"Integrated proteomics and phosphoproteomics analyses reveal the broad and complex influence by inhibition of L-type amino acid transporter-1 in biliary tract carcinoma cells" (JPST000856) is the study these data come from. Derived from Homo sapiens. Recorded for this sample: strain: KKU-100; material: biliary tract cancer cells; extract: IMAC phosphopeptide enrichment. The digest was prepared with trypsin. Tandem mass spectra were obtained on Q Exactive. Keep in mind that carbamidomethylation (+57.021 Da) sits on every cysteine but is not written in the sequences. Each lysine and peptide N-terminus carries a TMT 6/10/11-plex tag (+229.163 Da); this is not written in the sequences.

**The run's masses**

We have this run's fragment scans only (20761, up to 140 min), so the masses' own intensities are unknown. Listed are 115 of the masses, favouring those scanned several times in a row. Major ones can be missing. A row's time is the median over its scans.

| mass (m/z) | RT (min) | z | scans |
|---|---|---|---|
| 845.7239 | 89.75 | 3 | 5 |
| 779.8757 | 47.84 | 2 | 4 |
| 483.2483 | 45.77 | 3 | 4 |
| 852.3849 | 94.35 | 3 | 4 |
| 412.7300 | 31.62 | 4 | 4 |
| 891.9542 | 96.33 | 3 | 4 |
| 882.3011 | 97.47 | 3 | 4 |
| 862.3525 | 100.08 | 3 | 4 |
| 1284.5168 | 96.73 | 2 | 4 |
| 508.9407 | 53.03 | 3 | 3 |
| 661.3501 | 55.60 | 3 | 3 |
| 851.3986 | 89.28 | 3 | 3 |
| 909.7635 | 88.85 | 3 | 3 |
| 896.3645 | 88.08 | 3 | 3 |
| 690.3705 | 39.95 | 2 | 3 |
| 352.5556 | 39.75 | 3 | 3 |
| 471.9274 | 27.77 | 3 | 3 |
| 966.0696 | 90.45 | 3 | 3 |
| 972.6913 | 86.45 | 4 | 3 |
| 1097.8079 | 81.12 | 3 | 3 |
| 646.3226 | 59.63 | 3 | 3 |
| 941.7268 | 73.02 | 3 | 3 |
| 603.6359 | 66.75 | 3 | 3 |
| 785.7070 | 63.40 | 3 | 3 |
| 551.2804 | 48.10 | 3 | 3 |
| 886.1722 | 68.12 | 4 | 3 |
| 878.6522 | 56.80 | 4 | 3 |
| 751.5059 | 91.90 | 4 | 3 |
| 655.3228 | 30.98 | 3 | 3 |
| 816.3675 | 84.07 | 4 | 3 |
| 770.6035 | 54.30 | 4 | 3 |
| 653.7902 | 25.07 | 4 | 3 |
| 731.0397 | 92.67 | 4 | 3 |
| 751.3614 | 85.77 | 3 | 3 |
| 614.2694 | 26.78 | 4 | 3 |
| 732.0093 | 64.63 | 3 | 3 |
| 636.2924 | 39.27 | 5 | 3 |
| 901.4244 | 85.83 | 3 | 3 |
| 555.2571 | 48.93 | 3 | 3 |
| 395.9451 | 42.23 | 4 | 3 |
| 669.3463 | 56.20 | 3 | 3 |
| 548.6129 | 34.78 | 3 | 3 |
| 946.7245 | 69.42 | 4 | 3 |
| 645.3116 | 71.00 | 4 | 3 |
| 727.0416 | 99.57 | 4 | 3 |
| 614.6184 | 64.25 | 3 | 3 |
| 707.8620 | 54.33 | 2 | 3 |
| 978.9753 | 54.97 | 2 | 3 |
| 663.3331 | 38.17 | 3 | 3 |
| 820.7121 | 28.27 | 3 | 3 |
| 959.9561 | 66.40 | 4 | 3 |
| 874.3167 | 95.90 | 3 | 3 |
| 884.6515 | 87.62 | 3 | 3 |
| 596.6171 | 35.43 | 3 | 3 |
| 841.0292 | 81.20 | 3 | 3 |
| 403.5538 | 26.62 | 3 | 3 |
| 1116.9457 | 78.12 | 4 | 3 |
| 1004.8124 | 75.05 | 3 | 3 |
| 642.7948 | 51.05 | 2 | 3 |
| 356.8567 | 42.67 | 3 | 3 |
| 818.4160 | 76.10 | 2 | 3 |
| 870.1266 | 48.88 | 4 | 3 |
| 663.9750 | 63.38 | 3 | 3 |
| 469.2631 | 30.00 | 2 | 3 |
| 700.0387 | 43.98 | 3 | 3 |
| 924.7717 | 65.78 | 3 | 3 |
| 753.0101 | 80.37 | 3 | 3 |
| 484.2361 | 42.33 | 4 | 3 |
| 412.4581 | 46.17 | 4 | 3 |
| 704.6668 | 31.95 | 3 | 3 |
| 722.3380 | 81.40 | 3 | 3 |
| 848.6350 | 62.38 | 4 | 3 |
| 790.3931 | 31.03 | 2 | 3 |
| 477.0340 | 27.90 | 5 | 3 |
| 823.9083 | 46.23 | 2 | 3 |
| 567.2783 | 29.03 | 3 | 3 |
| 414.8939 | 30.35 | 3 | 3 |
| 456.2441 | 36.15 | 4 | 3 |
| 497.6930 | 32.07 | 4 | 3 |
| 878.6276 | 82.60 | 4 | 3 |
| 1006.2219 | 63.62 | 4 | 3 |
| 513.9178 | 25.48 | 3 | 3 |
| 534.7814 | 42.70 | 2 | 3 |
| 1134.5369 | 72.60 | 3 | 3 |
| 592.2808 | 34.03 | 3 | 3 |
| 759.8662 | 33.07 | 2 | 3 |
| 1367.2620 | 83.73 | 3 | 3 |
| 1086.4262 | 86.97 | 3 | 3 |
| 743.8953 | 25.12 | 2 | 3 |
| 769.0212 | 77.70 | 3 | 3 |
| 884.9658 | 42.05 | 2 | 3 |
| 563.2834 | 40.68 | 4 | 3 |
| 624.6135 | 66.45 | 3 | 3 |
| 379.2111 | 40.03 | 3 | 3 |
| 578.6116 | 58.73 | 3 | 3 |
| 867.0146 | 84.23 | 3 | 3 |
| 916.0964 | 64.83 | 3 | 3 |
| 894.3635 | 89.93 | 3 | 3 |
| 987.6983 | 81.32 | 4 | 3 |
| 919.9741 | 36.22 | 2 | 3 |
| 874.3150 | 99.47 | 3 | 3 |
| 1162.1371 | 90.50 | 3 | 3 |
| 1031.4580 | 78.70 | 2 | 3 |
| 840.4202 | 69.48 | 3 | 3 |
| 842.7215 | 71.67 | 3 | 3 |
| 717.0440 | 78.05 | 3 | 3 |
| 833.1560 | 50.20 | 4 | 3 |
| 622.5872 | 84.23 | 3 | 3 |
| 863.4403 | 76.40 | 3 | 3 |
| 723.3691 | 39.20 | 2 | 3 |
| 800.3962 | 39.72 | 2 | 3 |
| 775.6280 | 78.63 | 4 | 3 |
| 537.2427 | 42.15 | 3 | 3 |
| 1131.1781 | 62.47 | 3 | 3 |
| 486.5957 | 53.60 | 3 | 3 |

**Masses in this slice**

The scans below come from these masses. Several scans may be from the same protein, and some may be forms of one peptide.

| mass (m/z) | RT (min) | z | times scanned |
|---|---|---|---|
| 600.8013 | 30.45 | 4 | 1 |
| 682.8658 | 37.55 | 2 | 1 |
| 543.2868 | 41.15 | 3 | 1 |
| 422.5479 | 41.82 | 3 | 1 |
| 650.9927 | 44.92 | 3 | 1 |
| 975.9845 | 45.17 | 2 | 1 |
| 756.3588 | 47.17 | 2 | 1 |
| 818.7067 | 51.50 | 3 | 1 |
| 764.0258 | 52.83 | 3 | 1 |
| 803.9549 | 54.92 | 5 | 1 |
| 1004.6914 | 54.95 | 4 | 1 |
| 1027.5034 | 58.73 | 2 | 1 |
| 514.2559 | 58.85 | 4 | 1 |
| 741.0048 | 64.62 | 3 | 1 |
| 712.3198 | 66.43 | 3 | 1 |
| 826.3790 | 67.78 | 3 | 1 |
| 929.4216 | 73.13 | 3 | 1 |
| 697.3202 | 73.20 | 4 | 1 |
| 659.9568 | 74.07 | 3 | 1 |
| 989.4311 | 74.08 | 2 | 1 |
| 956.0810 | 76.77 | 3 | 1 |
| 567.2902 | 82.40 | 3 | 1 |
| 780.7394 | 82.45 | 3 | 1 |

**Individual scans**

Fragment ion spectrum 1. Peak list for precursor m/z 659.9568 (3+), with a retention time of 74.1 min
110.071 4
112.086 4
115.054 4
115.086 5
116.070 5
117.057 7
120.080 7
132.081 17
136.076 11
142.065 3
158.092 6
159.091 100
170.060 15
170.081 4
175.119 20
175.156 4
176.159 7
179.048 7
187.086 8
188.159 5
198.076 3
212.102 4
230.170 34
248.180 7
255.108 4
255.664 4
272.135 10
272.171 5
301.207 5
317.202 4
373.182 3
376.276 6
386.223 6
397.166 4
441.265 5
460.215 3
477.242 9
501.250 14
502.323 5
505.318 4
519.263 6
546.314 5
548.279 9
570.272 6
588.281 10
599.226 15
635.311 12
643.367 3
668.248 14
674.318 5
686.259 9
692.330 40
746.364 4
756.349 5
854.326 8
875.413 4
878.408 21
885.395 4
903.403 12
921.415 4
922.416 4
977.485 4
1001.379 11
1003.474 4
Ions assigned:
m/z 175.119: y1 +R
m/z 477.242: y4 +STN
m/z 548.279: y5 +A
m/z 635.311: y6 +S
m/z 692.330: y7 +G
m/z 878.408: y8 +W
m/z 977.485: y9 +V
m/z 317.202: b1 +S
m/z 599.226: b3 +S(+79.97)D
m/z 686.259: b4 +S
m/z 1001.379: b6 +WE
m/z 158.092: y1-17
m/z 272.135: y2-17
m/z 373.182: y3-17
m/z 460.215: y4-17
m/z 674.318: y7-18
m/z 386.223: b2-98
m/z 501.250: b3-98
m/z 588.281: b4-98
m/z 668.248: b4-18
m/z 854.326: b5-18
m/z 903.403: b6-98
m/z 112.086: Imm-R-17
m/z 159.091: Imm-W
m/z 230.170: whole tag
Best match: SS(+79.97)DSWEVWGSASTNR - 95%

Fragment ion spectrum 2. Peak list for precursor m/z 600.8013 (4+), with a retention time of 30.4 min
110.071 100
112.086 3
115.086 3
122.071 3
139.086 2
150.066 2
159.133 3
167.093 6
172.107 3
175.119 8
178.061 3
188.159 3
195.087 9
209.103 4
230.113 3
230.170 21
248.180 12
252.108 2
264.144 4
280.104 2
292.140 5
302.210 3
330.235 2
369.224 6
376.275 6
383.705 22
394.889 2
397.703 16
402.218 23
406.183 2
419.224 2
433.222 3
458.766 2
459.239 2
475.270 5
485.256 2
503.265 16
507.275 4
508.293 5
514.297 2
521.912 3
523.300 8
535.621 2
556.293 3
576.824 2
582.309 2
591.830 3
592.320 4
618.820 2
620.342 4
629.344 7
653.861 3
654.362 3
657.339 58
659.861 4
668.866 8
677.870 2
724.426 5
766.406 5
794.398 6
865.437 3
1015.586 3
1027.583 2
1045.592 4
Ions assigned:
m/z 376.275: y1 +K
m/z 302.210: y3^2+ +AR
m/z 402.218: b2 +GD
m/z 503.265: b3 +T
m/z 657.339: b5 +PG
m/z 794.398: b6 +H
m/z 397.703: b6^2+
m/z 865.437: b7 +A
m/z 433.222: b7^2+
m/z 1045.592: y9-98
m/z 523.300: y9-98^2+
m/z 591.830: y10-98^2+
m/z 620.342: y11-98^2+
m/z 668.866: y12-98^2+
m/z 485.256: b3-18
m/z 582.309: b4-18
m/z 475.270: a3
m/z 629.344: a5
m/z 766.406: a6
m/z 167.093: internal GH-28
m/z 195.087: internal GH
m/z 209.103: internal HA
m/z 230.113: internal GAT
m/z 252.108: internal GHG
m/z 292.140: internal PGH
m/z 406.183: internal PGHGG
m/z 110.071: Imm-H
m/z 112.086: Imm-R-17
m/z 230.170: whole tag
Best match: GDTPGHATPGHGGATSS(+79.97)ARK - 45%; GDTPGHATPGHGGATS(+79.97)SARK - 30%; GDTPGHATPGHGGAT(+79.97)SSARK - 25%

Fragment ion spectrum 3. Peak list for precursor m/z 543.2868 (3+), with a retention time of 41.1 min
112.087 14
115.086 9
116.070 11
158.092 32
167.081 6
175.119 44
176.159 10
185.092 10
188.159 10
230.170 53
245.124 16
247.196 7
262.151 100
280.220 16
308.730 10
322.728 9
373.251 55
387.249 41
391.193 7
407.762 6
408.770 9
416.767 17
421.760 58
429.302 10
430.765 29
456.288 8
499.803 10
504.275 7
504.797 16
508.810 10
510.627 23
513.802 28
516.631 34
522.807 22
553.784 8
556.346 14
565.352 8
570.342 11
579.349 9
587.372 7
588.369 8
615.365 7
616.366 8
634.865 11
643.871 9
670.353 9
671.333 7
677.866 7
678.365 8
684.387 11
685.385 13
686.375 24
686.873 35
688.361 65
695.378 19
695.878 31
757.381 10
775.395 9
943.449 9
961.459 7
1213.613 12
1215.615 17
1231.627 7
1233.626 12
Ions assigned:
m/z 175.119: y1 +R
m/z 262.151: y2 +S
m/z 391.193: y3 +E
m/z 504.275: y4 +L
m/z 688.361: y6 +PS
m/z 322.728: b2^2+ +KG
m/z 387.249: b3^2+ +E
m/z 158.092: y1-17
m/z 245.124: y2-17
m/z 670.353: y6-18
m/z 671.333: y6-17
m/z 757.381: y7-98
m/z 943.449: y9-98
m/z 421.760: b4-98^2+
m/z 513.802: b6-98^2+
m/z 553.784: b6-18^2+
m/z 570.342: b7-98^2+
m/z 634.865: b8-98^2+
m/z 510.627: p-98^3+
m/z 167.081: internal PS-18
m/z 185.092: internal PS
m/z 112.087: Imm-R-17
m/z 230.170: whole tag
Best match: KGES(+79.97)PSLESR - 99%

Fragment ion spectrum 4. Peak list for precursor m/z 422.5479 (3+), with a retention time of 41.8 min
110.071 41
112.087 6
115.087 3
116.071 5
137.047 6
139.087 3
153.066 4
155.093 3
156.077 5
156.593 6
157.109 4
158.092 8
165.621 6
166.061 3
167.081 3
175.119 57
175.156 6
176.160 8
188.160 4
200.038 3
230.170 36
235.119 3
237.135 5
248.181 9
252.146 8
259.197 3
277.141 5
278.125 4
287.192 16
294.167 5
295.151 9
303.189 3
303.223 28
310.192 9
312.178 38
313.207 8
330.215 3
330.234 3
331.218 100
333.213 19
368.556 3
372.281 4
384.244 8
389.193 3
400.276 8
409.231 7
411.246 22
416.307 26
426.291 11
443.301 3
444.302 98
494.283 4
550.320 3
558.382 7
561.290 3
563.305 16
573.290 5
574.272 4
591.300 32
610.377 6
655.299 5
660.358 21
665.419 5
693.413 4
Ions assigned:
m/z 175.119: y1 +R
m/z 312.178: y2 +H
m/z 156.593: y2^2+
m/z 411.246: y3 +V
m/z 331.218: b1 +T
m/z 444.302: b2 +L
m/z 157.109: y1-18
m/z 158.092: y1-17
m/z 294.167: y2-18
m/z 295.151: y2-17
m/z 494.283: y4-64
m/z 426.291: b2-18
m/z 610.377: b4-98
m/z 303.223: a1
m/z 416.307: a2
m/z 237.135: internal VH
m/z 110.071: Imm-H
m/z 112.087: Imm-R-17
m/z 230.170: whole tag
Best match: TLPS(+79.97)M(+15.99)VHR - 99%

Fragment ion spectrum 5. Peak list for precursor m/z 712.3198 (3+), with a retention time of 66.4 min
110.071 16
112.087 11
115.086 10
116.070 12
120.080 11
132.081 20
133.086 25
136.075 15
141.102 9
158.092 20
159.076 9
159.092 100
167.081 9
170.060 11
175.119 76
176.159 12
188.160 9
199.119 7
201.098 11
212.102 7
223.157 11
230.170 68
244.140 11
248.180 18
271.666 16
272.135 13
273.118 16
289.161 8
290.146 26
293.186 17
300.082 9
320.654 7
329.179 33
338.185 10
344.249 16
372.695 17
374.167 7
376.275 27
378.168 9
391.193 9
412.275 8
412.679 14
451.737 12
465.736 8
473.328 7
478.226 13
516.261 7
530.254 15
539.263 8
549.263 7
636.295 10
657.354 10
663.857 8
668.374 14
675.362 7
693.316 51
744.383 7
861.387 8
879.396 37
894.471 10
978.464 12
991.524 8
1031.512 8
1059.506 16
Ions assigned:
m/z 175.119: y1 +R
m/z 290.146: y2 +N(+0.98)
m/z 391.193: y3 +T
m/z 478.226: y4 +S
m/z 549.263: y5 +A
m/z 675.362: b4
m/z 338.185: b4^2+
m/z 539.263: b7^2+ +SWE
m/z 158.092: y1-17
m/z 272.135: y2-18
m/z 273.118: y2-17
m/z 374.167: y3-17
m/z 861.387: y8-98
m/z 271.666: b3-18^2+
m/z 657.354: b4-18
m/z 329.179: b4-18^2+
m/z 744.383: b5-18
m/z 372.695: b5-18^2+
m/z 465.736: b6-18^2+
m/z 1059.506: b7-18
m/z 530.254: b7-18^2+
m/z 159.076: internal AS
m/z 112.087: Imm-R-17
m/z 159.092: Imm-W
m/z 230.170: whole tag
Best match: RSSDSWEVWGS(+79.97)ASTN(+0.98)R - 30%; RSS(+79.97)DSWEVWGSASTNR at M+1 - 20%; RS(+79.97)SDSWEVWGSASTNR at M+1 - 10%

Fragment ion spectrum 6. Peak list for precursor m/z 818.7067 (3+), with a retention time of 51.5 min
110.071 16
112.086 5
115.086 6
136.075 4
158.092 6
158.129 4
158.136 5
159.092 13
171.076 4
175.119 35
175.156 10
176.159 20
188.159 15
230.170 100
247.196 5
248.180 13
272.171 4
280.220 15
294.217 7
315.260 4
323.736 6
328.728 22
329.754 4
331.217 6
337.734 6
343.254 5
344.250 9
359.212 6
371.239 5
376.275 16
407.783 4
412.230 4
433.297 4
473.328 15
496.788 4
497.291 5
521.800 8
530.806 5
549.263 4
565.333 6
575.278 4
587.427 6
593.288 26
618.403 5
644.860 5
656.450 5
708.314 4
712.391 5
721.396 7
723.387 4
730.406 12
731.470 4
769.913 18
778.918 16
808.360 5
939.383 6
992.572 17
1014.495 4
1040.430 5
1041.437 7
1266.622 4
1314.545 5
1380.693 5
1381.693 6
Ions assigned:
m/z 175.119: y1 +R
m/z 593.288: y5
m/z 708.314: y6 +D
m/z 939.383: y8 +CA
m/z 1040.430: y9 +T
m/z 587.427: b1 +K
m/z 294.217: b1^2+
m/z 158.092: y1-17
m/z 575.278: y5-18
m/z 656.450: b2-98
m/z 328.728: b2-98^2+
m/z 521.800: b6-98^2+
m/z 112.086: Imm-R-17
m/z 159.092: Imm-W
m/z 230.170: whole tag
m/z 1041.437: y9 isotope
Best match: KS(+79.97)PSSDSWTCADTSTER at M+1 - 80%

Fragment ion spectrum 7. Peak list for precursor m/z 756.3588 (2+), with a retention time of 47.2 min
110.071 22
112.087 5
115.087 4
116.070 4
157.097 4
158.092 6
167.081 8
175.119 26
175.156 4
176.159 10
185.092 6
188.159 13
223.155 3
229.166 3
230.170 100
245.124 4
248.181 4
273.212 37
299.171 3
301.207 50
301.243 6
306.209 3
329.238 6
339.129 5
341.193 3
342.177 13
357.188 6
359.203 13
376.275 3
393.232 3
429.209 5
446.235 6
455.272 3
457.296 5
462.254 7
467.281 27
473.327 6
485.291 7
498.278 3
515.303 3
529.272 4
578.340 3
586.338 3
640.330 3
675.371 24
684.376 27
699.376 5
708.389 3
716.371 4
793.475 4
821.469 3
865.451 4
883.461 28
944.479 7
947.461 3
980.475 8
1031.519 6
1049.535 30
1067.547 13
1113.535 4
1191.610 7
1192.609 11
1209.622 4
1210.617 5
Ions assigned:
m/z 175.119: y1 +R
m/z 359.203: y3 +PS
m/z 446.235: y4 +S
m/z 947.461: y9
m/z 301.207: b1 +A
m/z 158.092: y1-17
m/z 245.124: y2-17
m/z 341.193: y3-18
m/z 342.177: y3-17
m/z 429.209: y4-17
m/z 529.272: y5-64
m/z 699.376: y7-64
m/z 883.461: y9-64
m/z 1113.535: y11-98
m/z 467.281: b3-98
m/z 708.389: b6-98
m/z 821.469: b7-98
m/z 273.212: a1
m/z 112.087: Imm-R-17
m/z 230.170: whole tag
Best match: APS(+79.97)PSGLM(+15.99)SPSR - 85%; APSPS(+79.97)GLM(+15.99)SPSR - 15%

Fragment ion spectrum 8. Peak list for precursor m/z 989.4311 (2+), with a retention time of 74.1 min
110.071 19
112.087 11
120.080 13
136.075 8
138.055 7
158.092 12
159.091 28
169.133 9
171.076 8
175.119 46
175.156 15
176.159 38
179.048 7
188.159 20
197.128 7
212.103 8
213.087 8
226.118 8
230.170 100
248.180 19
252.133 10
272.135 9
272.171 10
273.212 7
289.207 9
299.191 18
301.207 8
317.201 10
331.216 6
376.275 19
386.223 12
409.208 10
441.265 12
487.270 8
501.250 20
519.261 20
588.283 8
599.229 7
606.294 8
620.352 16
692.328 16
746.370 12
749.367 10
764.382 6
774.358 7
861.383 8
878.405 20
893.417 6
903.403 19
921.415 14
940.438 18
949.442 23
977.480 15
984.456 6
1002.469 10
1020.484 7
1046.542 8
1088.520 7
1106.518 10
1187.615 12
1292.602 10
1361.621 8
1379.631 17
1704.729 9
Same neutral mass as scan 1, in a different charge state and at about the same time. The peaks in common include scan 1's b1, b3, y1, y7, y8 and y9.
Ions assigned:
m/z 175.119: y1 +R
m/z 692.328: y7
m/z 878.405: y8 +W
m/z 977.480: y9 +V
m/z 1106.518: y10 +E
m/z 1292.602: y11 +W
m/z 1379.631: y12 +S
m/z 317.201: b1 +S
m/z 599.229: b3 +S(+79.97)D
m/z 158.092: y1-17
m/z 272.135: y2-17
m/z 861.383: y8-17
m/z 1088.520: y10-18
m/z 1361.621: y12-18
m/z 386.223: b2-98
m/z 501.250: b3-98
m/z 588.283: b4-98
m/z 774.358: b5-98
m/z 903.403: b6-98
m/z 1002.469: b7-98
m/z 289.207: a1
m/z 940.438: p-98^2+
m/z 112.087: Imm-R-17
m/z 159.091: Imm-W
m/z 230.170: whole tag
Best match: SS(+79.97)DSWEVWGSASTNR - 60%; S(+79.97)SDSWEVWGSASTNR - 20%; SSDS(+79.97)WEVWGSASTNR - 20%

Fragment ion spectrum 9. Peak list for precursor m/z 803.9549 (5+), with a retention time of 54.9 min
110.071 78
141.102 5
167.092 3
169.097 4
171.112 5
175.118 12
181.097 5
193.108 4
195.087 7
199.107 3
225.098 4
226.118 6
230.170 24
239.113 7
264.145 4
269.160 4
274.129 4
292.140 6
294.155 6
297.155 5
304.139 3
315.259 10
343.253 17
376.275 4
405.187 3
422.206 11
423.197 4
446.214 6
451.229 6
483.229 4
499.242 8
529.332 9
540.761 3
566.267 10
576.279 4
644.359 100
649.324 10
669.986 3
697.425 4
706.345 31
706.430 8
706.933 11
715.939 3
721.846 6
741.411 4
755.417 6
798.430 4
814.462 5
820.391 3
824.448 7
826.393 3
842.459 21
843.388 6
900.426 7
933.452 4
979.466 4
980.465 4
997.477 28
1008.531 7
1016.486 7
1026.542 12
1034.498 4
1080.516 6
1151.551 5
Ions assigned:
m/z 175.118: y1 +R
m/z 649.324: y7
m/z 706.345: y8 +G
m/z 422.206: y9^2+ +H
m/z 900.426: y10 +G
m/z 997.477: y11 +P
m/z 499.242: y11^2+
m/z 343.253: b1 +I
m/z 529.332: b2 +W
m/z 644.359: b3 +D
m/z 741.411: b4 +P
m/z 842.459: b5 +T
m/z 1026.542: b7 +PS
m/z 979.466: y11-18
m/z 1080.516: y12-98
m/z 540.761: y12-98^2+
m/z 1151.551: y13-98
m/z 576.279: y13-98^2+
m/z 721.846: y16-98^2+
m/z 824.448: b5-18
m/z 1008.531: b7-18
m/z 315.259: a1
m/z 814.462: a5
m/z 141.102: internal PA-28
m/z 167.092: internal GH-28
m/z 169.097: internal PA
m/z 171.112: internal PT-28
m/z 181.097: internal PT-18
m/z 195.087: internal GH
m/z 199.107: internal PT
m/z 225.098: internal SH
m/z 226.118: internal PAG
m/z 292.140: internal PGH
m/z 297.155: internal PAGA
m/z 423.197: internal TPSH
m/z 483.229: internal PGRGD
m/z 110.071: Imm-H
m/z 230.170: whole tag
m/z 980.465: y11-18 isotope
Best match: IWDPTPSHT(+79.97)PAGAATPGRGDT(+79.97)PGHAT(+79.97)PGHGGATSSAR - 40%; IWDPTPSHTPAGAAT(+79.97)PGRGDT(+79.97)PGHAT(+79.97)PGHGGATSSAR - 25%; IWDPTPSHT(+79.97)PAGAAT(+79.97)PGRGDTPGHAT(+79.97)PGHGGATSSAR - 20%

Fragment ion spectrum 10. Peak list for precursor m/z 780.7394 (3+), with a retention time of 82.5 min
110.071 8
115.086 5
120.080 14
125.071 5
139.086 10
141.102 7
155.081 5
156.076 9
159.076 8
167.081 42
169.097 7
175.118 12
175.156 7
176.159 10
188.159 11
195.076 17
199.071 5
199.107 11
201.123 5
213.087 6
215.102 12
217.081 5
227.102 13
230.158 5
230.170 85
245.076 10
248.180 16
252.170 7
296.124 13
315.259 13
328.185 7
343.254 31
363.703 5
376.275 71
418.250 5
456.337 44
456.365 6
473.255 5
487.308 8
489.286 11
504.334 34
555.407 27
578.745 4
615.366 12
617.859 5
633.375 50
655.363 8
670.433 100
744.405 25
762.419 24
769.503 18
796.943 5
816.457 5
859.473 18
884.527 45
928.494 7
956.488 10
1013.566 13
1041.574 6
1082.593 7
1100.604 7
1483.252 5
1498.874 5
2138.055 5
Ions assigned:
m/z 376.275: y1 +K
m/z 504.334: y2 +Q
m/z 633.375: y3 +E
m/z 762.419: y4 +E
m/z 859.473: y5 +P
m/z 343.254: b1 +L
m/z 456.337: b2 +L
m/z 555.407: b3 +V
m/z 670.433: b4 +D
m/z 769.503: b5 +V
m/z 884.527: b6 +D
m/z 1013.566: b7 +E
m/z 1100.604: b8 +S
m/z 487.308: y2-17
m/z 615.366: y3-18
m/z 744.405: y4-18
m/z 928.494: y6-98
m/z 1041.574: y7-98
m/z 1082.593: b8-18
m/z 315.259: a1
m/z 199.071: internal ES-18
m/z 199.107: internal PE-28
m/z 215.102: internal VD
m/z 217.081: internal ES
m/z 227.102: internal PE
m/z 245.076: internal DE
m/z 328.185: internal LVD
m/z 230.170: whole tag
Best match: LLVDVDESTLS(+79.97)PEEQK - 98%

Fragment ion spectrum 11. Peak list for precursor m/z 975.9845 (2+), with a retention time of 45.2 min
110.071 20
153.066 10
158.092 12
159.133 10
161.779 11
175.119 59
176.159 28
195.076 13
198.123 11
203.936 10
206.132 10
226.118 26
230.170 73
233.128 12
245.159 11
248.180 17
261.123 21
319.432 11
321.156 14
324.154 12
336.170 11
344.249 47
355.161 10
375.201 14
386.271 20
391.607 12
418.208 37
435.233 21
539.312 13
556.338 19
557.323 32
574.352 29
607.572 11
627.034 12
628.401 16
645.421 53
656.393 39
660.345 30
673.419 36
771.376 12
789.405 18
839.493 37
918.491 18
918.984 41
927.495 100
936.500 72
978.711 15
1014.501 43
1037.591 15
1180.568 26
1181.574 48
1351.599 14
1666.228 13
Ions assigned:
m/z 175.119: y1 +R
m/z 435.233: y3 +PY
m/z 660.345: y5 +PQ
m/z 1014.501: y8 +PEQ
m/z 386.271: b1 +R
m/z 574.352: b3 +TS
m/z 673.419: b4 +V
m/z 158.092: y1-17
m/z 321.156: y2-17
m/z 418.208: y3-17
m/z 771.376: y6-17
m/z 1180.568: y10-98
m/z 556.338: b3-18
m/z 557.323: b3-17
m/z 656.393: b4-17
m/z 839.493: b6-98
m/z 645.421: a4
m/z 355.161: internal PEQ
m/z 230.170: whole tag
Best match: RTSVPS(+79.97)PEQPQPYR - 99%

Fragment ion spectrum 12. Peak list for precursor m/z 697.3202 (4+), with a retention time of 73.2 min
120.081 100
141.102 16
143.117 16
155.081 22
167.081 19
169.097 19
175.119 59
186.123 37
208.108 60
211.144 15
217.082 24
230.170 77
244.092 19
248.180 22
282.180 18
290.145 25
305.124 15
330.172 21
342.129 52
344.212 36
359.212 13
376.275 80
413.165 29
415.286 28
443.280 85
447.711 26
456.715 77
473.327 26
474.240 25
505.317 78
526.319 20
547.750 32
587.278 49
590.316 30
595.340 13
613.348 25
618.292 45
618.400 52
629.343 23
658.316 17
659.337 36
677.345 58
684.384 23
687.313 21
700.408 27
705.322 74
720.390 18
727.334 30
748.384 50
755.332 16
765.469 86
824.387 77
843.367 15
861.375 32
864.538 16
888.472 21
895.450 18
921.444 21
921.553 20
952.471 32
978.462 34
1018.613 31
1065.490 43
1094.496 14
Ions assigned:
m/z 175.119: y1 +R
m/z 290.145: y2 +D
m/z 587.278: y5 +PAE
m/z 658.316: y6 +A
m/z 413.165: y7^2+ +S(+79.97)
m/z 344.212: b1 +N
m/z 443.280: b2 +V
m/z 590.316: b3 +M(+15.99)
m/z 677.345: b4 +S
m/z 748.384: b5 +A
m/z 895.450: b6 +F
m/z 952.471: b7 +G
m/z 727.334: y7-98
m/z 824.387: y8-98
m/z 921.444: y9-98
m/z 978.462: y10-98
m/z 1065.490: y11-98
m/z 526.319: b3-64
m/z 613.348: b4-64
m/z 659.337: b4-18
m/z 684.384: b5-64
m/z 888.472: b7-64
m/z 415.286: a2
m/z 720.390: a5
m/z 120.081: Imm-F
m/z 230.170: whole tag
Best match: NVM(+15.99)SAFGLTDDQVSGPPS(+79.97)APAEDR - 99%

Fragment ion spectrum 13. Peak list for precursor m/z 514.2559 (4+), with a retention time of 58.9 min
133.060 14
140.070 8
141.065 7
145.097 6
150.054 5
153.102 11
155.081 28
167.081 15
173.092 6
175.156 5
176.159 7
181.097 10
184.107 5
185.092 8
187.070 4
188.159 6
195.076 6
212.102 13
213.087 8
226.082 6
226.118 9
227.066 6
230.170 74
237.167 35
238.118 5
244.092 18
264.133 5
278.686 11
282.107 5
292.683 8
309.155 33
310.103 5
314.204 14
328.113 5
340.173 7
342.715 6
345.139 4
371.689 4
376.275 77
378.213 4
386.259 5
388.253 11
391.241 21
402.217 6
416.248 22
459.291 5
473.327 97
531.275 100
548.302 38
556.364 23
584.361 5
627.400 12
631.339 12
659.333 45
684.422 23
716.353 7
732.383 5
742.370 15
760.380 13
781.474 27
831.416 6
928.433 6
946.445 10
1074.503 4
Ions assigned:
m/z 376.275: y1 +K
m/z 473.327: y2 +P
m/z 237.167: y2^2+
m/z 416.248: b1 +W
m/z 531.275: b2 +D
m/z 659.333: b3 +Q
m/z 760.380: b4 +T
m/z 831.416: b5 +A
m/z 946.445: b6 +D
m/z 1074.503: b7 +Q
m/z 556.364: y3-98
m/z 278.686: y3-98^2+
m/z 627.400: y4-98
m/z 314.204: y4-98^2+
m/z 684.422: y5-98
m/z 342.715: y5-98^2+
m/z 781.474: y6-98
m/z 391.241: y6-98^2+
m/z 742.370: b4-18
m/z 928.433: b6-18
m/z 388.253: a1
m/z 631.339: a3
m/z 732.383: a4
m/z 145.097: internal TA-28
m/z 155.081: internal PG
m/z 173.092: internal TA
m/z 187.070: internal AD
m/z 226.118: internal PGA
m/z 244.092: internal DQ
m/z 345.139: internal DQT
m/z 230.170: whole tag
Best match: WDQTADQTPGAT(+79.97)PK - 99%

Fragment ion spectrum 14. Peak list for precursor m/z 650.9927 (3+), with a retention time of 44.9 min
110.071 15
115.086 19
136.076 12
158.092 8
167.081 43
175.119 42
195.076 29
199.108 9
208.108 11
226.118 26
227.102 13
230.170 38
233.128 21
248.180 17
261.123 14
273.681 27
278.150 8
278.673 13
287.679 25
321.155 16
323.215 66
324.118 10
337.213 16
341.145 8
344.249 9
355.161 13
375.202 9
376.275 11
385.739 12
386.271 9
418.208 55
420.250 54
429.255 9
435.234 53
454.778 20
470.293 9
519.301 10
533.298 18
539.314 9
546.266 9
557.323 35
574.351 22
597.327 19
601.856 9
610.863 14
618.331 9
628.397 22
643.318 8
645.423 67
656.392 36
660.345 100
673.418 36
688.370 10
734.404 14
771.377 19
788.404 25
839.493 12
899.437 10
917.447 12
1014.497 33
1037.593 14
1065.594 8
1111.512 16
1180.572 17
Same neutral mass as scan 11, in a different charge state and at about the same time. Recurring here: that scan's b1, b3, b4, y1, y3, y5 and y8.
Ions assigned:
m/z 175.119: y1 +R
m/z 435.234: y3 +PY
m/z 660.345: y5 +PQ
m/z 788.404: y6 +Q
m/z 917.447: y7 +E
m/z 1014.497: y8 +P
m/z 386.271: b1 +R
m/z 574.351: b3 +TS
m/z 287.679: b3^2+
m/z 673.418: b4 +V
m/z 337.213: b4^2+
m/z 385.739: b5^2+ +P
m/z 158.092: y1-17
m/z 321.155: y2-17
m/z 418.208: y3-17
m/z 546.266: y4-17
m/z 643.318: y5-17
m/z 771.377: y6-17
m/z 899.437: y7-18
m/z 1180.572: y10-98
m/z 470.293: b2-17
m/z 557.323: b3-17
m/z 278.673: b3-18^2+
m/z 656.392: b4-17
m/z 839.493: b6-98
m/z 420.250: b6-98^2+
m/z 1065.594: b8-98
m/z 533.298: b8-98^2+
m/z 597.327: b9-98^2+
m/z 645.423: a4
m/z 618.331: p-98^3+
m/z 199.108: internal PE-28
m/z 226.118: internal QP
m/z 227.102: internal PE
m/z 233.128: internal PY-28
m/z 261.123: internal PY
m/z 355.161: internal PEQ
m/z 136.076: Imm-Y
m/z 230.170: whole tag
Best match: RTSVPS(+79.97)PEQPQPYR - 99%

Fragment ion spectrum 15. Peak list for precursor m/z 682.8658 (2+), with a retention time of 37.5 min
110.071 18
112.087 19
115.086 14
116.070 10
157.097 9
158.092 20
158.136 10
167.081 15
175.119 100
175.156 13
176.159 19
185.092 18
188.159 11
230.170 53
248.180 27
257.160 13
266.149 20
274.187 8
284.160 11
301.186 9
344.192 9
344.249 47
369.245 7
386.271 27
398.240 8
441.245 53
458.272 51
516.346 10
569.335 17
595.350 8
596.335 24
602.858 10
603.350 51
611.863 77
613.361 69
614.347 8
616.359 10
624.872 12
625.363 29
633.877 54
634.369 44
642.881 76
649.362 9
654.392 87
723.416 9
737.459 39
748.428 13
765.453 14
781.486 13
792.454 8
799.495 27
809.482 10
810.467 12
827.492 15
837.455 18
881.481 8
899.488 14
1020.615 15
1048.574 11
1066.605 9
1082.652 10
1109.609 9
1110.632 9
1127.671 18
Ions assigned:
m/z 175.119: y1 +R
m/z 274.187: y2 +V
m/z 458.272: y4 +PS
m/z 654.392: y6 +PV
m/z 386.271: b1 +R
m/z 158.092: y1-17
m/z 257.160: y2-17
m/z 344.192: y3-17
m/z 441.245: y4-17
m/z 723.416: y7-98
m/z 881.481: y9-98
m/z 613.361: b4-98
m/z 809.482: b6-98
m/z 516.346: a3
m/z 633.877: p-98^2+
m/z 266.149: internal VPS-18
m/z 284.160: internal VPS
m/z 112.087: Imm-R-17
m/z 230.170: whole tag
Best match: RGTS(+79.97)PVPSVR - 98%

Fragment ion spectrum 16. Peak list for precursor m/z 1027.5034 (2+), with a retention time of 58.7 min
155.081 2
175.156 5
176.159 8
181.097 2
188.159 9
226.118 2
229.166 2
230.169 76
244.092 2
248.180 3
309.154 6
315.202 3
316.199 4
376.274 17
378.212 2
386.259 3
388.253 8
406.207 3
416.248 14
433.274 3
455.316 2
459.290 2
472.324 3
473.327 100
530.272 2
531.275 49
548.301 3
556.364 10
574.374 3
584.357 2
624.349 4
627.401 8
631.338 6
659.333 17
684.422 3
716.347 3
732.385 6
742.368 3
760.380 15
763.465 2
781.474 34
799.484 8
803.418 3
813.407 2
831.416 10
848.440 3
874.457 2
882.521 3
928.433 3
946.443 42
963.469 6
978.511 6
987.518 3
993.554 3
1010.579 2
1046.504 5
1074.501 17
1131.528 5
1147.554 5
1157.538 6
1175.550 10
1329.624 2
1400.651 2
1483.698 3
Same neutral mass as scan 13, in a different charge state and at about the same time. Shared peaks include that scan's b2, b3, b4, b5, b6, b7, y1 and y2.
Ions assigned:
m/z 376.274: y1 +K
m/z 473.327: y2 +P
m/z 416.248: b1 +W
m/z 531.275: b2 +D
m/z 659.333: b3 +Q
m/z 760.380: b4 +T
m/z 831.416: b5 +A
m/z 946.443: b6 +D
m/z 1074.501: b7 +Q
m/z 1175.550: b8 +T
m/z 1329.624: b10 +PG
m/z 1400.651: b11 +A
m/z 455.316: y2-18
m/z 556.364: y3-98
m/z 627.401: y4-98
m/z 684.422: y5-98
m/z 781.474: y6-98
m/z 882.521: y7-98
m/z 963.469: y7-17
m/z 1010.579: y8-98
m/z 742.368: b4-18
m/z 813.407: b5-18
m/z 928.433: b6-18
m/z 1157.538: b8-18
m/z 1483.698: b12-98
m/z 388.253: a1
m/z 631.338: a3
m/z 732.385: a4
m/z 803.418: a5
m/z 1046.504: a7
m/z 1147.554: a8
m/z 978.511: p-98^2+
m/z 155.081: internal PG
m/z 226.118: internal PGA
m/z 244.092: internal DQ
m/z 230.169: whole tag
Best match: WDQTADQTPGAT(+79.97)PK - 99%

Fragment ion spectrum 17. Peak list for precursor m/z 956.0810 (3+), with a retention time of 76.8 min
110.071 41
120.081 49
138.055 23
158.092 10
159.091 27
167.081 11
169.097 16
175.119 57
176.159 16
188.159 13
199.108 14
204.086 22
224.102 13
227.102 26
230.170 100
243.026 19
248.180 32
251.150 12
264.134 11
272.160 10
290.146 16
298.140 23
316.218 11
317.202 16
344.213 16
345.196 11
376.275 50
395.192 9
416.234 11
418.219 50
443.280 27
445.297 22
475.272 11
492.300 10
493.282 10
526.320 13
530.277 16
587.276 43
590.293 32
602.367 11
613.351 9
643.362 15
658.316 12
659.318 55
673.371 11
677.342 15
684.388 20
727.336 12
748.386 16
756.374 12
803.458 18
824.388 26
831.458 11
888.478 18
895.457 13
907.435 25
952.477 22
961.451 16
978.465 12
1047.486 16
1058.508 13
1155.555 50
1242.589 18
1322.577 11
Relative to scan 12, the neutral mass is about 79.97 Da heavier. Recurring here: that scan's b4, b5, b6, b7, y1, y2, y5 and y6.
Ions assigned:
m/z 175.119: y1 +R
m/z 290.146: y2 +D
m/z 587.276: y5 +PAE
m/z 658.316: y6 +A
m/z 344.213: b1 +N
m/z 443.280: b2 +V
m/z 677.342: b4 +M(+15.99)S
m/z 748.386: b5 +A
m/z 895.457: b6 +F
m/z 952.477: b7 +G
m/z 158.092: y1-17
m/z 727.336: y7-98
m/z 824.388: y8-98
m/z 978.465: y10-98
m/z 526.320: b3-64
m/z 613.351: b4-64
m/z 684.388: b5-64
m/z 831.458: b6-64
m/z 888.478: b7-64
m/z 316.218: a1
m/z 272.160: internal GLT
m/z 298.140: internal PAE
m/z 120.081: Imm-F
m/z 230.170: whole tag
Best match: NVM(+15.99)SAFGLTDDQVS(+79.97)GPPS(+79.97)APAEDR - 85%; NVM(+15.99)SAFGLT(+79.97)DDQVSGPPS(+79.97)APAEDR - 15%

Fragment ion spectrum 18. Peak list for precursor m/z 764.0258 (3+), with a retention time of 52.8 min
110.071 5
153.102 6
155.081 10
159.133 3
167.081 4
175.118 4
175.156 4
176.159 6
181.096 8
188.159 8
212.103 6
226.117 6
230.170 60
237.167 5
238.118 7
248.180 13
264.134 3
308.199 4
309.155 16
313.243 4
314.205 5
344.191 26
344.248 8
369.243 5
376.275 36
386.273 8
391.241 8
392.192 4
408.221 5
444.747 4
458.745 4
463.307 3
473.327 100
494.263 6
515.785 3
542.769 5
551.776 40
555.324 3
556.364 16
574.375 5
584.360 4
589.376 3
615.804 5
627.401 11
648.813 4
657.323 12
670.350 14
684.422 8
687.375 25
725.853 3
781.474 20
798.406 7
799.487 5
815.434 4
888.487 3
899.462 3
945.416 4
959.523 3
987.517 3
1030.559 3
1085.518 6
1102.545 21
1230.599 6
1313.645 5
Against scan 13, this peptide measures about 236.06 Da heavier. Recurring here: that scan's y1, y2 and y2^2+.
Ions assigned:
m/z 376.275: y1 +K
m/z 473.327: y2 +P
m/z 237.167: y2^2+
m/z 386.273: b1 +R
m/z 687.375: b3 +WD
m/z 344.191: b3^2+
m/z 815.434: b4 +Q
m/z 408.221: b4^2+
m/z 458.745: b5^2+ +T
m/z 987.517: b6 +A
m/z 494.263: b6^2+
m/z 1102.545: b7 +D
m/z 551.776: b7^2+
m/z 1230.599: b8 +Q
m/z 615.804: b8^2+
m/z 556.364: y3-98
m/z 627.401: y4-98
m/z 314.205: y4-98^2+
m/z 684.422: y5-98
m/z 781.474: y6-98
m/z 391.241: y6-98^2+
m/z 555.324: b2-17
m/z 670.350: b3-17
m/z 798.406: b4-17
m/z 899.462: b5-17
m/z 1085.518: b7-17
m/z 542.769: b7-18^2+
m/z 1313.645: b9-98
m/z 657.323: b9-98^2+
m/z 959.523: a6
m/z 155.081: internal PG
m/z 226.117: internal PGA
m/z 230.170: whole tag
Best match: RWDQTADQT(+79.97)PGAT(+79.97)PK - 99%

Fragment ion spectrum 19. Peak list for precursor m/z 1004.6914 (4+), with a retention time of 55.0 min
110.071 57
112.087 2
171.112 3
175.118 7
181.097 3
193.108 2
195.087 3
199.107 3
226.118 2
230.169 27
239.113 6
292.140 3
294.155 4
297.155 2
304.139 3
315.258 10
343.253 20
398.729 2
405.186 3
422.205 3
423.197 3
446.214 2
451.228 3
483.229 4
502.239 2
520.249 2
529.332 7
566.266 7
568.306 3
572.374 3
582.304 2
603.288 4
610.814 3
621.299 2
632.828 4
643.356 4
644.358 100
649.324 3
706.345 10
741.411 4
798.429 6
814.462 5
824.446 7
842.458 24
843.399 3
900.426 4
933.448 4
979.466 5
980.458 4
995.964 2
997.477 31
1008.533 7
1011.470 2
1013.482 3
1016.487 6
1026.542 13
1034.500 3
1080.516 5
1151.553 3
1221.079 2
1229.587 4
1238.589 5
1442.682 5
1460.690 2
Ions assigned:
m/z 175.118: y1 +R
m/z 649.324: y7
m/z 706.345: y8 +G
m/z 843.399: y9 +H
m/z 422.205: y9^2+
m/z 900.426: y10 +G
m/z 997.477: y11 +P
m/z 343.253: b1 +I
m/z 529.332: b2 +W
m/z 644.358: b3 +D
m/z 741.411: b4 +P
m/z 842.458: b5 +T
m/z 1026.542: b7 +PS
m/z 582.304: b8^2+ +H
m/z 632.828: b9^2+ +T
m/z 979.466: y11-18
m/z 980.458: y11-17
m/z 1080.516: y12-98
m/z 1151.553: y13-98
m/z 1442.682: y16-98
m/z 824.446: b5-18
m/z 1008.533: b7-18
m/z 315.258: a1
m/z 814.462: a5
m/z 171.112: internal PT-28
m/z 181.097: internal PT-18
m/z 195.087: internal GH
m/z 199.107: internal PT
m/z 226.118: internal PAG
m/z 239.113: internal HT
m/z 292.140: internal PGH
m/z 297.155: internal PAGA
m/z 423.197: internal TPSH
m/z 483.229: internal PGRGD
m/z 520.249: internal PTPSH
m/z 621.299: internal PTPSHT
m/z 110.071: Imm-H
m/z 112.087: Imm-R-17
m/z 230.169: whole tag
Best match: IWDPTPSHTPAGAAT(+79.97)PGRGDT(+79.97)PGHAT(+79.97)PGHGGATSSAR - 35%; IWDPTPSHT(+79.97)PAGAAT(+79.97)PGRGDTPGHAT(+79.97)PGHGGATSSAR - 30%; IWDPTPSHT(+79.97)PAGAATPGRGDT(+79.97)PGHAT(+79.97)PGHGGATSSAR - 15%

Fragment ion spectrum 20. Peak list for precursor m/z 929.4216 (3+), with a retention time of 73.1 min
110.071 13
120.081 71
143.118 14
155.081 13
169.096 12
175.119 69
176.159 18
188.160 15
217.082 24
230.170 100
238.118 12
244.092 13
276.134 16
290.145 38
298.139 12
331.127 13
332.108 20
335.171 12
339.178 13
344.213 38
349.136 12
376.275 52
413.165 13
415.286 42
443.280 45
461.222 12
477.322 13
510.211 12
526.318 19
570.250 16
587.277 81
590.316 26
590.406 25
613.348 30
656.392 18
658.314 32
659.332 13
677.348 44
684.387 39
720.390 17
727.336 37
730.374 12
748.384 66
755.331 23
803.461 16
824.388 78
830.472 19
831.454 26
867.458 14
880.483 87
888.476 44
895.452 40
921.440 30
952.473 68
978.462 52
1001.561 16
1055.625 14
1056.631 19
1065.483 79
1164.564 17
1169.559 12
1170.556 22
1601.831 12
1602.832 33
The same neutral mass as scan 12, in a different charge state and at about the same time. Shared peaks include scan 12's b4, b5, b6, b7, y1, y2, y5 and y6.
Ions assigned:
m/z 175.119: y1 +R
m/z 290.145: y2 +D
m/z 587.277: y5 +PAE
m/z 658.314: y6 +A
m/z 510.211: y9^2+ +PPS(+79.97)
m/z 344.213: b1 +N
m/z 443.280: b2 +V
m/z 590.316: b3 +M(+15.99)
m/z 677.348: b4 +S
m/z 748.384: b5 +A
m/z 895.452: b6 +F
m/z 952.473: b7 +G
m/z 570.250: y5-17
m/z 727.336: y7-98
m/z 824.388: y8-98
m/z 921.440: y9-98
m/z 461.222: y9-98^2+
m/z 978.462: y10-98
m/z 1164.564: y12-98
m/z 526.318: b3-64
m/z 613.348: b4-64
m/z 659.332: b4-18
m/z 684.387: b5-64
m/z 730.374: b5-18
m/z 831.454: b6-64
m/z 888.476: b7-64
m/z 1001.561: b8-64
m/z 415.286: a2
m/z 720.390: a5
m/z 867.458: a6
m/z 155.081: internal GP
m/z 169.096: internal AP
m/z 217.082: internal TD
m/z 244.092: internal DQ
m/z 276.134: internal AFG
m/z 298.139: internal PAE
m/z 332.108: internal TDD
m/z 413.165: internal PAED
m/z 120.081: Imm-F
m/z 230.170: whole tag
Best match: NVM(+15.99)SAFGLTDDQVSGPPS(+79.97)APAEDR - 99%

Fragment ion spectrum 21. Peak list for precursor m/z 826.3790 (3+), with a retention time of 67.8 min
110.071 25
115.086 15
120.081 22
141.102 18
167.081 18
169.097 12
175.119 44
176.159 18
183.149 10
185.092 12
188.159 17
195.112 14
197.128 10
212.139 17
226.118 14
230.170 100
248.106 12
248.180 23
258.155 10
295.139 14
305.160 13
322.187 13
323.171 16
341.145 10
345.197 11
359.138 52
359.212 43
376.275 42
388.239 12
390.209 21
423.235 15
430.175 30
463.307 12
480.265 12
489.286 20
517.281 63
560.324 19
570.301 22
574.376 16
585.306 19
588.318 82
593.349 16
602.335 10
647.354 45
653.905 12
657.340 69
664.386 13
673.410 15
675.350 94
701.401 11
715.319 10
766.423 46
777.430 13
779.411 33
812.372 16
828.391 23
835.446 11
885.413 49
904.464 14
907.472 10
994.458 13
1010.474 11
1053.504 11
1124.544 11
Ions assigned:
m/z 175.119: y1 +R
m/z 322.187: y2 +F
m/z 423.235: y3 +T
m/z 570.301: y4 +F
m/z 766.423: y6 +PV
m/z 388.239: b2 +GT
m/z 517.281: b3 +E
m/z 588.318: b4 +A
m/z 675.350: b5 +S
m/z 305.160: y2-17
m/z 835.446: y7-98
m/z 657.340: b5-18
m/z 489.286: a3
m/z 560.324: a4
m/z 647.354: a5
m/z 323.171: internal PPQ
m/z 120.081: Imm-F
m/z 230.170: whole tag
Best match: GTEASPPQNNSGSSS(+79.97)PVFTFR at M+1 - 80%; GTEASPPQNNSGSS(+79.97)SPVFTFR at M+1 - 5%; GTEASPPQNNSGS(+79.97)SSPVFTFR at M+1 - 5%

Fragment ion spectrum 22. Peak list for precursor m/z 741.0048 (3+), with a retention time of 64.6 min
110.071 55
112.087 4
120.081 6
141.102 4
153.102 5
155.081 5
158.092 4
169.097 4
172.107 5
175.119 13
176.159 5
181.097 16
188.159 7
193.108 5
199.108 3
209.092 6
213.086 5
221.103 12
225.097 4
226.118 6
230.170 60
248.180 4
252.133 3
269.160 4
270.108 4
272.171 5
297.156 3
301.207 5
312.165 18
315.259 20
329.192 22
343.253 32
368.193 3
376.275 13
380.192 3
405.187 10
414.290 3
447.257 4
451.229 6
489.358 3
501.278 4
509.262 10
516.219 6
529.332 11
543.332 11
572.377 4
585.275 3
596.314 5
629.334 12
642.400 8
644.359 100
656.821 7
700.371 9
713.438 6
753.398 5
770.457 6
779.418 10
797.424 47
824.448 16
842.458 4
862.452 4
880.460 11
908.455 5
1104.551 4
Ions assigned:
m/z 175.119: y1 +R
m/z 329.192: y3 +PG
m/z 501.278: y5 +AT
m/z 629.334: y7 +GA
m/z 700.371: y8 +A
m/z 797.424: y9 +P
m/z 343.253: b1 +I
m/z 529.332: b2 +W
m/z 644.359: b3 +D
m/z 158.092: y1-17
m/z 312.165: y3-17
m/z 779.418: y9-18
m/z 880.460: y10-98
m/z 509.262: y11-98^2+
m/z 1104.551: y12-98
m/z 824.448: b5-98
m/z 315.259: a1
m/z 141.102: internal PA-28
m/z 155.081: internal PG
m/z 169.097: internal PA
m/z 181.097: internal TP-18
m/z 199.108: internal TP
m/z 213.086: internal DP
m/z 225.097: internal SH
m/z 226.118: internal PAG
m/z 297.156: internal PAGA
m/z 368.193: internal PAGAA
m/z 110.071: Imm-H
m/z 112.087: Imm-R-17
m/z 230.170: whole tag
Best match: IWDPT(+79.97)PSHT(+79.97)PAGAATPGR - 70%; IWDPTPS(+79.97)HT(+79.97)PAGAATPGR - 30%

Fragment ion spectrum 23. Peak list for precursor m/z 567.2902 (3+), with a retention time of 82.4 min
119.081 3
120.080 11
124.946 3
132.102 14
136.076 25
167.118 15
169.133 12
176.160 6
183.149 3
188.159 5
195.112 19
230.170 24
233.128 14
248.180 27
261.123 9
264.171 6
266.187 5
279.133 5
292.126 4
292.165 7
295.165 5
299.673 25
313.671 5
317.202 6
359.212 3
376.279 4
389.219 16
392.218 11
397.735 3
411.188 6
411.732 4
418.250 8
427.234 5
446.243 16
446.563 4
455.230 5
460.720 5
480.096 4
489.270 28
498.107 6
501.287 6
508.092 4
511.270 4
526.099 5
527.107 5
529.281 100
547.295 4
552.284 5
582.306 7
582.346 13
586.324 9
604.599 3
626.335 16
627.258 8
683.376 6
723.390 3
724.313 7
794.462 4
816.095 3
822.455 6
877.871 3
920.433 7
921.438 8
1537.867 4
Ions assigned:
m/z 132.102: y1 +L
m/z 295.165: y2 +Y
m/z 392.218: y3 +P
m/z 489.270: y4 +P
m/z 586.324: y5 +P
m/z 683.376: y6 +P
m/z 317.202: b1 +S
m/z 446.243: b2 +E
m/z 627.258: b3 +T(+79.97)
m/z 724.313: b4 +P
m/z 920.433: b6 +PV
m/z 529.281: b3-98
m/z 626.335: b4-98
m/z 723.390: b5-98
m/z 822.455: b6-98
m/z 418.250: a2
m/z 167.118: internal PP-28
m/z 195.112: internal PP
m/z 233.128: internal PY-28
m/z 261.123: internal PY
m/z 292.165: internal PPP
m/z 389.219: internal PPPP
m/z 455.230: internal PPPY
m/z 552.284: internal PPPPY
m/z 136.076: Imm-Y
m/z 230.170: whole tag
Best match: SET(+79.97)PPVPPPPPYL - 99%

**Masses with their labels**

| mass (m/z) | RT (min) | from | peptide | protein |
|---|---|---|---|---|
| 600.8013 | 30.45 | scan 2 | GDTPGHATPGHGGATSS(+79.97)ARK (site uncertain) | SF3B1 |
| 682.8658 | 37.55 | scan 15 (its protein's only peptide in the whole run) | RGTS(+79.97)PVPSVR | TMEM200B (rests on one peptide) |
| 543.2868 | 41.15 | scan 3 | KGES(+79.97)PSLESR | PHC3 |
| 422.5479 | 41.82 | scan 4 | TLPS(+79.97)M(+15.99)VHR | ARFGAP1 |
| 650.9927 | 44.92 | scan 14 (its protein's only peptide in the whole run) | RTSVPS(+79.97)PEQPQPYR | DENND1A (rests on one peptide) |
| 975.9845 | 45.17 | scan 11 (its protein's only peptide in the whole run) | RTSVPS(+79.97)PEQPQPYR | DENND1A (rests on one peptide) |
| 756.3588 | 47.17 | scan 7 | APS(+79.97)PSGLM(+15.99)SPSR (site uncertain) | CAMSAP3 |
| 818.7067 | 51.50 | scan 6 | KS(+79.97)PSSDSWTCADTSTER at M+1 (uncertain) | ARFGAP1, if the peptide is right |
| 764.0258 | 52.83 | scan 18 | RWDQTADQT(+79.97)PGAT(+79.97)PK | SF3B1 |
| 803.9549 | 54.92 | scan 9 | IWDPTPSHT(+79.97)PAGAATPGRGDT(+79.97)PGHAT(+79.97)PGHGGATSSAR (site uncertain) | SF3B1 |
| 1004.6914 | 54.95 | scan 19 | IWDPTPSHTPAGAAT(+79.97)PGRGDT(+79.97)PGHAT(+79.97)PGHGGATSSAR (site uncertain) | SF3B1 |
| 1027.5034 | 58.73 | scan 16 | WDQTADQTPGAT(+79.97)PK | SF3B1 |
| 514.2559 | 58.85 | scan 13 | WDQTADQTPGAT(+79.97)PK | SF3B1 |
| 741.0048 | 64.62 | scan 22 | IWDPT(+79.97)PSHT(+79.97)PAGAATPGR (site uncertain) | SF3B1 |
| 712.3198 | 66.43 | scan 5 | RSSDSWEVWGS(+79.97)ASTN(+0.98)R (only a guess) | ARFGAP1, if the peptide is right |
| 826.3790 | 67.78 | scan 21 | GTEASPPQNNSGSSS(+79.97)PVFTFR at M+1 (site uncertain) | CAMSAP3 |
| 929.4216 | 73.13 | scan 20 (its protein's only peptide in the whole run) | NVM(+15.99)SAFGLTDDQVSGPPS(+79.97)APAEDR | TFG (rests on one peptide) |
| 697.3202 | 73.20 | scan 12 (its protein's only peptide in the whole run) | NVM(+15.99)SAFGLTDDQVSGPPS(+79.97)APAEDR | TFG (rests on one peptide) |
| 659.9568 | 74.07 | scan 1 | SS(+79.97)DSWEVWGSASTNR | ARFGAP1 |
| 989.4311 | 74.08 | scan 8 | SS(+79.97)DSWEVWGSASTNR (site uncertain) | ARFGAP1 |
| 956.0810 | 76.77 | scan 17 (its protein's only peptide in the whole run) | NVM(+15.99)SAFGLTDDQVS(+79.97)GPPS(+79.97)APAEDR (site uncertain) | TFG (rests on one peptide) |
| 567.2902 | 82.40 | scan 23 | SET(+79.97)PPVPPPPPYL | PRRC2A |
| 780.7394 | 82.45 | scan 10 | LLVDVDESTLS(+79.97)PEEQK | SF3B1 |

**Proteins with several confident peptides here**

- Scans 1, 4 and 8: 2 peptides of ADP-ribosylation factor GTPase-activating protein 1 (ARFGAP1, Q8N6T3). These scans cover residues 141-148 and 360-374 of its 406 residues. Scans 5 and 6 may belong here too.
- Scans 2, 9, 10, 13, 16, 18, 19 and 22: 6 peptides of Splicing factor 3B subunit 1 (SF3B1, O75533). These scans cover residues 199-213, 253-290 and 478-493 of its 1304 residues.
- Scans 7 and 21: 2 peptides of Calmodulin-regulated spectrin-associated protein 3 (CAMSAP3, Q9P1Y5). These scans cover residues 337-357 and 1072-1083 of its 1249 residues.